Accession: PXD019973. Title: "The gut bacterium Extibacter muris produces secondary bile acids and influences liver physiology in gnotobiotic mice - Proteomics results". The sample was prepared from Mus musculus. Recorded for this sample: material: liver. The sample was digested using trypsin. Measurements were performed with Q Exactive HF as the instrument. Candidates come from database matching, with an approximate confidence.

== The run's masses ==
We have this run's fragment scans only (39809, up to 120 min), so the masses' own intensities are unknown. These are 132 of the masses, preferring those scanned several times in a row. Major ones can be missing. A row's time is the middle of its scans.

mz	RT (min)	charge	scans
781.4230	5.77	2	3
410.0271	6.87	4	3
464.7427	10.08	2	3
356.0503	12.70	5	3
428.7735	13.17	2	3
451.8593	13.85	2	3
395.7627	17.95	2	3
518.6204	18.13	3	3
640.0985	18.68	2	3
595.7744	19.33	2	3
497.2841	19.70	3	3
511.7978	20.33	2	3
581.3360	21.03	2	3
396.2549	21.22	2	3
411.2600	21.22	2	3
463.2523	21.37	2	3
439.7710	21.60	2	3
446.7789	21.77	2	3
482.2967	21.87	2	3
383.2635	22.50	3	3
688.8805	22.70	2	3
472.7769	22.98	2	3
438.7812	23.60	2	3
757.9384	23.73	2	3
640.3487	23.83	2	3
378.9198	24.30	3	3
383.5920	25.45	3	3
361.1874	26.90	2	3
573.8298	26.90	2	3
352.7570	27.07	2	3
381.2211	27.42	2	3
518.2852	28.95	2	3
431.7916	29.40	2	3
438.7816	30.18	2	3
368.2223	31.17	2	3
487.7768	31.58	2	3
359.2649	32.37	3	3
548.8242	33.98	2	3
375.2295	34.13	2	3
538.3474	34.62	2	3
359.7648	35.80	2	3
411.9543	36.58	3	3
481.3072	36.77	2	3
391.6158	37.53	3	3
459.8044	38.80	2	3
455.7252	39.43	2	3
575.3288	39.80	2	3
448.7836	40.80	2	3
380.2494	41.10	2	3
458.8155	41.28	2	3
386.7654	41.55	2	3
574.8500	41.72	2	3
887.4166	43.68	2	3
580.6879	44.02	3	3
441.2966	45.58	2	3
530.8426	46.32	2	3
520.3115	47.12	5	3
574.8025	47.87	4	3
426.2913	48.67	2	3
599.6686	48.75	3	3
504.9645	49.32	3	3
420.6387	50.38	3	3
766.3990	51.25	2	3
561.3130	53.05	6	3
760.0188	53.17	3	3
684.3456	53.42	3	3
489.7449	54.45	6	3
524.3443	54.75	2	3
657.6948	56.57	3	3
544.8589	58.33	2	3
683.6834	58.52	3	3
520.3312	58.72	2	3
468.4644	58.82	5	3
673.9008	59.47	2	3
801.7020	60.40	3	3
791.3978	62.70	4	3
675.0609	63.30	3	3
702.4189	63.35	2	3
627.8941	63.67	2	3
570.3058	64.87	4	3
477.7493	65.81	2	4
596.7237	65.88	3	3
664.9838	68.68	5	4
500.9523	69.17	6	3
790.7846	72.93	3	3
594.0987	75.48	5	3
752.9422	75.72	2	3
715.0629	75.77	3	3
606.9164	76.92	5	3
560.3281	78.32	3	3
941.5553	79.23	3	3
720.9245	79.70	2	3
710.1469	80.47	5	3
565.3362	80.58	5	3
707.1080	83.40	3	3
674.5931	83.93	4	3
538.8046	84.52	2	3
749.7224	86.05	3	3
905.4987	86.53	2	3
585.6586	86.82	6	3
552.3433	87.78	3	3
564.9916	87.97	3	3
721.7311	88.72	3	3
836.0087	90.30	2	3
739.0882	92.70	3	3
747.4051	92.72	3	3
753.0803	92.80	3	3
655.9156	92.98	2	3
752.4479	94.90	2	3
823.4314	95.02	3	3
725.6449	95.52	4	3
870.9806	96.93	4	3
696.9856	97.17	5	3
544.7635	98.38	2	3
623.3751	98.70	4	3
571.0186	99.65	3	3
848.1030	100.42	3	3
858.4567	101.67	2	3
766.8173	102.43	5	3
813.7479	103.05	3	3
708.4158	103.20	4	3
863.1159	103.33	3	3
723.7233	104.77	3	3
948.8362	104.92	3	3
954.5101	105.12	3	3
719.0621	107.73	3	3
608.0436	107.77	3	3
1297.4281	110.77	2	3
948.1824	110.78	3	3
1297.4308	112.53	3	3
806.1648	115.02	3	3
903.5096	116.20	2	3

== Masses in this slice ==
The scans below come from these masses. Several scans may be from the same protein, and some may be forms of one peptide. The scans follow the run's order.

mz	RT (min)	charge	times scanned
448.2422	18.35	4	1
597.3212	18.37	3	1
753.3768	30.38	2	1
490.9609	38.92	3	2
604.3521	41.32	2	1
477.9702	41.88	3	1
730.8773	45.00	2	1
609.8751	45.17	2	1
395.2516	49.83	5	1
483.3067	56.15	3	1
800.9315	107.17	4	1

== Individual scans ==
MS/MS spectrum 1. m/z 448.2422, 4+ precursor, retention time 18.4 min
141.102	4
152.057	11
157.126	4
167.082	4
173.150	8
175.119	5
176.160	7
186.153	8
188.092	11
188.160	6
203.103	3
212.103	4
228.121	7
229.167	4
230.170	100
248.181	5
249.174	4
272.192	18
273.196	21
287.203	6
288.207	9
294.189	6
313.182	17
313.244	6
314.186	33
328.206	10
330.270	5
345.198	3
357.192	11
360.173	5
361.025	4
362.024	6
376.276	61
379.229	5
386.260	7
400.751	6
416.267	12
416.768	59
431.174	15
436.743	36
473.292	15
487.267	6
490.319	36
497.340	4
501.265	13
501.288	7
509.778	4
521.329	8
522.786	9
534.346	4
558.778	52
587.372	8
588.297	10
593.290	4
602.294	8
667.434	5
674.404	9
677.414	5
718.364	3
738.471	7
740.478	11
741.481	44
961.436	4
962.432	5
Candidate: [TMT6plex]-KRNEDEDSPNK[TMT6plex], 85%; else K[TMT6plex]RNEDEDSPNK[TMT6plex], 10%
Peak identities (top candidate): 230.170 intact tag | 376.276 y1 | 558.778 b7 2+ | 436.743 b5 2+ | 490.319 y2 | 473.292 y2-NH3 | 501.265 b6 2+ | 674.404 y4 | 587.372 y3 | 602.294 b8 2+ | 294.189 y3 2+ | 379.229 b4 2+ | 330.270 a1 | 593.290 b8-H2O 2+ | 497.340 b2-NH3 | 249.174 b2-NH3 2+

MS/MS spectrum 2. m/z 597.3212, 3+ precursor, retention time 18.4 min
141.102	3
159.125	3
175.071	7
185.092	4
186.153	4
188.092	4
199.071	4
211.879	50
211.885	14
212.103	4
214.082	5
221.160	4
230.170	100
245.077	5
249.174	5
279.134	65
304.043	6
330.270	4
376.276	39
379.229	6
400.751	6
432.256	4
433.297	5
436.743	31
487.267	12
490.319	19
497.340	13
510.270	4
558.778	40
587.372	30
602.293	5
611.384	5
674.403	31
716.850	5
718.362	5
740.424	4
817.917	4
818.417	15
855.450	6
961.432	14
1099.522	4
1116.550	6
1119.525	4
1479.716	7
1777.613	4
Same neutral mass as scan 1, in a different charge state and at about the same time. Shared peaks include that scan's b4 2+, b5 2+, b7 2+, b8 2+, y1, y2, y3 and y4.
Candidate: [TMT6plex]-KRNEDEDSPNK[TMT6plex], 95%
Peak identities: 230.170 intact tag | 558.778 b7 2+ | 376.276 y1 | 674.403 y4 | 436.743 b5 2+ | 587.372 y3 | 490.319 y2 | 497.340 b2-NH3 | 1116.550 b7 | 379.229 b4 2+ | 855.450 b5-NH3 | 611.384 b3-NH3 | 602.293 b8 2+ | 249.174 b2-NH3 2+ | 245.077 int. ED | 716.850 y10 2+ | 1099.522 b7-NH3 | 740.424 b4-NH3 | 330.270 a1 | 185.092 int. SP | 212.103 int. PN

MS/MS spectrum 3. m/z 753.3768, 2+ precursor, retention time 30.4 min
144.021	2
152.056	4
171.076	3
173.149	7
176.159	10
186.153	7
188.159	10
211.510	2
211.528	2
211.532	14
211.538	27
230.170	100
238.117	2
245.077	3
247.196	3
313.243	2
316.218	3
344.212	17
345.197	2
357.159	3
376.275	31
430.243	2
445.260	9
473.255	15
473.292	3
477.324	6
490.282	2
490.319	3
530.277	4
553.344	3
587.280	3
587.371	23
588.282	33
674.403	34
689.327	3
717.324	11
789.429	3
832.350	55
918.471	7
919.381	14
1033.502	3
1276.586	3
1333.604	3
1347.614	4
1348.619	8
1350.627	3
Compared with scan 1, the neutral mass is about 284.20 Da lighter. Recurring here: that scan's y1, y2, y3 and y4.
Candidate: [TMT6plex]-NEDEDSPNK[TMT6plex], 99%
Peak identities: 230.170 intact tag | 832.350 b5 | 674.403 y4 | 588.282 b3 | 376.275 y1 | 587.371 y3 | 344.212 b1 | 473.255 b2 | 919.381 b6 | 717.324 b4 | 445.260 a2 | 918.471 y6 | 316.218 a1 | 789.429 y5 | 490.319 y2 | 245.077 int. ED | 689.327 a4 | 473.292 y2-NH3 | 1033.502 y7

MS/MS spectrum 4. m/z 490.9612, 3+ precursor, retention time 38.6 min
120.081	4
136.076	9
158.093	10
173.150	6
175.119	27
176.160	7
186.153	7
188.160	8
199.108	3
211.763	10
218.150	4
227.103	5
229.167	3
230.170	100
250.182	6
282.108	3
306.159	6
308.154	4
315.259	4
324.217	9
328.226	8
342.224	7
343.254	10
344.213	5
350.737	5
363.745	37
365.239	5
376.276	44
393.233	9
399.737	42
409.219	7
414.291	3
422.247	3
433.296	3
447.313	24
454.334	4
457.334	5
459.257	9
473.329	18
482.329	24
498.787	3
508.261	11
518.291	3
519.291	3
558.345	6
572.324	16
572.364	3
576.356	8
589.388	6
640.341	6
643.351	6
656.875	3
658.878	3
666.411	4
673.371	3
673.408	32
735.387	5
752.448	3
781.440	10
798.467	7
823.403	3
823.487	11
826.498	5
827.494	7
Candidate: [TMT6plex]-LRPSDPEAK[TMT6plex], 99%
Peak identities: 230.170 intact tag | 376.276 y1 | 399.737 b5 2+ | 673.408 y4 | 447.313 y2 | 482.329 b2-NH3 | 343.254 b1 | 781.440 b5-NH3 | 576.356 y3 | 798.467 b5 | 342.224 b4 2+ | 558.345 y3-H2O | 250.182 b2 2+ | 315.259 a1 | 666.411 b4-NH3

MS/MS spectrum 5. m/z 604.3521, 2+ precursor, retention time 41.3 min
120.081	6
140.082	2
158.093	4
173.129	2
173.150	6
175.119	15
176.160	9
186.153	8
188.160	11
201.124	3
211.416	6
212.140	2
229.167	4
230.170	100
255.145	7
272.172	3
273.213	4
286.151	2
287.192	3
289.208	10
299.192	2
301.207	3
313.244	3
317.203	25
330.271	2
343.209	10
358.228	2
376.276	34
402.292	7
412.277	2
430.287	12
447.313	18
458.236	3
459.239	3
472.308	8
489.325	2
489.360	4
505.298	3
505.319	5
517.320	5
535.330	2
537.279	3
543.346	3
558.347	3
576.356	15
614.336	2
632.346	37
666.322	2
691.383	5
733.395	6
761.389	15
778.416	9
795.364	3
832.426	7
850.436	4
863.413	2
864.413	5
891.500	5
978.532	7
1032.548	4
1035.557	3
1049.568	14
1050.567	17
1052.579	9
Candidate: [TMT6plex]-SLSDEAK[TMT6plex], 99%
Peak identities: 230.170 intact tag | 632.346 b4 | 376.276 y1 | 317.203 b1 | 447.313 y2 | 576.356 y3 | 761.389 b5 | 430.287 b2 | 289.208 a1 | 778.416 y5 | 832.426 b6 | 402.292 a2 | 733.395 a5 | 517.320 b3 | 891.500 y6 | 691.383 y4 | 558.347 y3-H2O | 614.336 b4-H2O | 412.277 b2-H2O | 489.325 a3

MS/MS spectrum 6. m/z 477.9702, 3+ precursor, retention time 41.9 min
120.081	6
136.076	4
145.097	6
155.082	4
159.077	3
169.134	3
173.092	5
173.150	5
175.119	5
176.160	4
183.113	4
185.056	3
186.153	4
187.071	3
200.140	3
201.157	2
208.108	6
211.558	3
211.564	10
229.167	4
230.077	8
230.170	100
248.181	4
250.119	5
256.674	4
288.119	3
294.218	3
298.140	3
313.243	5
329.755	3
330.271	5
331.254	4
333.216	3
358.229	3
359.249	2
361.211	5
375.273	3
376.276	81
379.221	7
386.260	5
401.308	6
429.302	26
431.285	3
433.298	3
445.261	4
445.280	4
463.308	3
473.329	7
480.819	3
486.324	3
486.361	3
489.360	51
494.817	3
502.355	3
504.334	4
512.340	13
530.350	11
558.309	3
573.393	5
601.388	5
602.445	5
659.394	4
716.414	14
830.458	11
Candidate: K[TMT6plex]ATADNLIK[TMT6plex], 95%
Peak identities: 230.170 intact tag | 376.276 y1 | 489.360 y2 | 429.302 b2 | 716.414 b5 | 512.340 b3-H2O | 530.350 b3 | 830.458 b6 | 230.077 int. DN | 145.097 int. AT-CO | 401.308 a2 | 330.271 a1 | 173.092 int. AT | 573.393 a4 | 601.388 b4 | 602.445 y3 | 256.674 b3-H2O 2+ | 155.082 int. AT-H2O | 187.071 int. AD | 288.119 int. TAD | 159.077 int. AD-CO | 502.355 a3 | 359.249 y1-NH3

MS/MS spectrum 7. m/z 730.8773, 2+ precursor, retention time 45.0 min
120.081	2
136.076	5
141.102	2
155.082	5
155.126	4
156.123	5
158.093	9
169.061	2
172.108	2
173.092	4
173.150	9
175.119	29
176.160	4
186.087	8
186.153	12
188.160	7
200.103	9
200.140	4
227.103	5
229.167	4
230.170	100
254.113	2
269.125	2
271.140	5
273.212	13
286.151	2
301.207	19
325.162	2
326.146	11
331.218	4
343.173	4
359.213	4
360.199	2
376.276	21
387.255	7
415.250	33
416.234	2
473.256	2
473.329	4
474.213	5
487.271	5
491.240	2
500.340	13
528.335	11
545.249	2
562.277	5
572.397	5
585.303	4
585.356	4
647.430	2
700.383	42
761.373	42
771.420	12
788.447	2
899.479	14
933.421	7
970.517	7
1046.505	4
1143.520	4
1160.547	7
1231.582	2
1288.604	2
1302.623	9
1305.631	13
Candidate: [TMT6plex]-ANIGDAQAMGQR, 99%
Peak identities: 230.170 intact tag | 700.383 b5 | 761.373 y7 | 415.250 b2 | 175.119 y1 | 301.207 b1 | 899.479 b7 | 273.212 a1 | 500.340 a3 | 771.420 b6 | 528.335 b3 | 158.093 y1-NH3 | 200.103 int. AQ | 186.087 int. GQ | 970.517 b8 | 1160.547 y11 | 387.255 a2 | 933.421 y9 | 562.277 y5 | 474.213 y4-NH3 | 271.140 int. AQA | 1046.505 y10 | 585.356 b4 | 1143.520 y11-NH3 | 343.173 y3-NH3 | 286.151 y2-NH3 | 172.108 int. AQ-CO | 491.240 y4 | 545.249 y5-NH3 | 360.199 y3

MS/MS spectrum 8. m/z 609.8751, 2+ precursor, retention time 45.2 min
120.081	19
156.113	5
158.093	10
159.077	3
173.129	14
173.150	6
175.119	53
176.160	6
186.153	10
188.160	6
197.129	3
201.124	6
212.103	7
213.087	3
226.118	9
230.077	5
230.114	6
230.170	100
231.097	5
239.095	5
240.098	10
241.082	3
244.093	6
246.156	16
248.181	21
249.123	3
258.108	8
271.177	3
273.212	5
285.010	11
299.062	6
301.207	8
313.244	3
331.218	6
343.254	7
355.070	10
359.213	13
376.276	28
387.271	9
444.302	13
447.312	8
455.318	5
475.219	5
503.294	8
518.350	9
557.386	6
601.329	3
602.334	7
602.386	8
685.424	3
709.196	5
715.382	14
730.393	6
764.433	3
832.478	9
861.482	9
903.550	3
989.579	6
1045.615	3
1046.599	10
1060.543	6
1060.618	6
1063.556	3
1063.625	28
Candidate: K[TMT6plex]PFTEVIR, 70%
Peak identities: 230.170 intact tag | 175.119 y1 | 120.081 Imm-F | 158.093 y1-NH3 | 387.271 y3 | 861.482 y7 | 832.478 b5 | 602.386 b3 | 455.318 b2 | 475.219 int. PFTE | 271.177 y2-NH3 | 685.424 b4-H2O | 764.433 y6

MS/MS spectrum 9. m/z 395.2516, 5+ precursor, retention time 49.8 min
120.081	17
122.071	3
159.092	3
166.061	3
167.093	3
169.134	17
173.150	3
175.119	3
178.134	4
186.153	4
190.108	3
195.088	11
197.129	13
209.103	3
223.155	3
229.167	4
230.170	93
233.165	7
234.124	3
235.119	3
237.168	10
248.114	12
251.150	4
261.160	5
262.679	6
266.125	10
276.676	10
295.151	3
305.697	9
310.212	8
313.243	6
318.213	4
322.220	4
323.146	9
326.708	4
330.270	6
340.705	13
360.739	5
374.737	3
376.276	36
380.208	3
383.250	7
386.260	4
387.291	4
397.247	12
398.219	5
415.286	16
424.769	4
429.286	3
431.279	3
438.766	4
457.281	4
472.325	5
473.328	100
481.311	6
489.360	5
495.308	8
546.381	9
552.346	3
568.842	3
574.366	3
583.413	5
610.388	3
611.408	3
Candidate: IGAHGK[TMT6plex]PVIFLHPK[TMT6plex], 55%
Peak identities: 473.328 y2 | 230.170 intact tag | 376.276 y1 | 120.081 Imm-F | 397.247 b6 2+ | 266.125 int. GAH | 237.168 y2 2+ | 323.146 int. GAHG | 305.697 y3 2+ | 495.308 b8 2+ | 310.212 int. PVI | 398.219 int. FLH | 457.281 int. PVIF | 610.388 y3 | 552.346 int. HGK[TMT6plex] | 611.408 int. GK[TMT6plex]PV | 190.108 b4 2+

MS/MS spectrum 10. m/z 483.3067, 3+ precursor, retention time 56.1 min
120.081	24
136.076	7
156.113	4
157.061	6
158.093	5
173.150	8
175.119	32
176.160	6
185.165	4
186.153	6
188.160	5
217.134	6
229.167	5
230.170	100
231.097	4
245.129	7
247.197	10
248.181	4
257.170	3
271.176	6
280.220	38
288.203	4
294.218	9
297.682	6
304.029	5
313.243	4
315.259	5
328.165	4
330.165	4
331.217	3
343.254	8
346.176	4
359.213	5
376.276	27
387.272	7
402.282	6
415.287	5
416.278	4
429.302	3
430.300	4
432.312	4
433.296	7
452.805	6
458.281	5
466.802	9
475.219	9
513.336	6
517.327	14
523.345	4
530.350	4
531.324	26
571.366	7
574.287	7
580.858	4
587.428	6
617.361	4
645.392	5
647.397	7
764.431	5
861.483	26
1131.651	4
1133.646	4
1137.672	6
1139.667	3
Candidate: [TMT6plex]-K[TMT6plex]PFTEVIR, 99%
Peak identities: 230.170 intact tag | 175.119 y1 | 861.483 y7 | 531.324 b5 2+ | 120.081 Imm-F | 475.219 int. PFTE | 466.802 b4 2+ | 294.218 b1 2+ | 387.272 y3 | 574.287 int. PFTEV | 271.176 y2-NH3 | 587.428 b1 | 764.431 y6 | 158.093 y1-NH3 | 617.361 y5 | 328.165 int. PFT-H2O | 330.165 int. TEV | 288.203 y2 | 580.858 b6 2+ | 346.176 int. PFT | 416.278 b3 2+

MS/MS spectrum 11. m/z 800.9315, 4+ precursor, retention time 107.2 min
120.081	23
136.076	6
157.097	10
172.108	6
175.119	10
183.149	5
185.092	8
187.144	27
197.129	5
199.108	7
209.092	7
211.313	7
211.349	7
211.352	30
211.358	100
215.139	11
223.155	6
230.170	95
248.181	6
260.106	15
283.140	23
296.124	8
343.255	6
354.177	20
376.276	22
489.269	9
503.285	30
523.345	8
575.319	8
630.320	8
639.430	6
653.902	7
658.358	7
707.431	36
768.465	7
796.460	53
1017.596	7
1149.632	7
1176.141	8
Candidate: [TMT6plex]-LC[Carbamidomethyl]PPVPGQALM[Oxidation]GMVVSPPTPSEPSFK[TMT6plex] selected as M+3, 45%; else [TMT6plex]-LC[Carbamidomethyl]PPVPGQALMGM[Oxidation]VVSPPTPSEPSFK[TMT6plex] selected as M+3, 40%
Peak identities (top candidate): 230.170 intact tag | 796.460 b5 | 707.431 y4 | 503.285 b2 | 283.140 int. PGQ | 120.081 Imm-F | 376.276 y1 | 354.177 int. PGQA | 523.345 y2 | 658.358 y10 2+ | 1149.632 b9 | 768.465 a5 | 343.255 b1

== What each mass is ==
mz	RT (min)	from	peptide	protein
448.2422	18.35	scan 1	[TMT6plex]-KRNEDEDSPNK[TMT6plex] (site uncertain)	Rpl31
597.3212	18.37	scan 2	[TMT6plex]-KRNEDEDSPNK[TMT6plex]	Rpl31
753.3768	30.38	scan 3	[TMT6plex]-NEDEDSPNK[TMT6plex]	Rpl31
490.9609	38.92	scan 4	[TMT6plex]-LRPSDPEAK[TMT6plex]	Acox2
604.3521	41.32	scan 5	[TMT6plex]-SLSDEAK[TMT6plex]	Mcee
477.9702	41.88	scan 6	K[TMT6plex]ATADNLIK[TMT6plex]	Eci1
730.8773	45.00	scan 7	[TMT6plex]-ANIGDAQAMGQR	Gpt
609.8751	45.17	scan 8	K[TMT6plex]PFTEVIR (uncertain)	Gpt (or a close relative), if the peptide is right
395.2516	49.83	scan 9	IGAHGK[TMT6plex]PVIFLHPK[TMT6plex] (uncertain)	Mcee, if the peptide is right
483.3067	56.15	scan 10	[TMT6plex]-K[TMT6plex]PFTEVIR	Gpt (or a close relative)
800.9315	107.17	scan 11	[TMT6plex]-LC[Carbamidomethyl]PPVPGQALM[Oxidation]GMVVSPPTPSEPSFK[TMT6plex] selected as M+3 (site uncertain)	Gpt

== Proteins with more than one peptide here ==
- Scans 1, 2 and 3: 2 peptides of Large ribosomal subunit protein eL31 (Rpl31, P62900). These scans cover residues 91-101 of its 125 residues.
- Scans 7, 10 and 11: 3 peptides of Alanine aminotransferase 1 (Gpt, Q8QZR5). These scans cover residues 58-77 and 348-373 of its 496 residues. 1 of the peptides could also come from a close relative. Scan 8 may belong here too.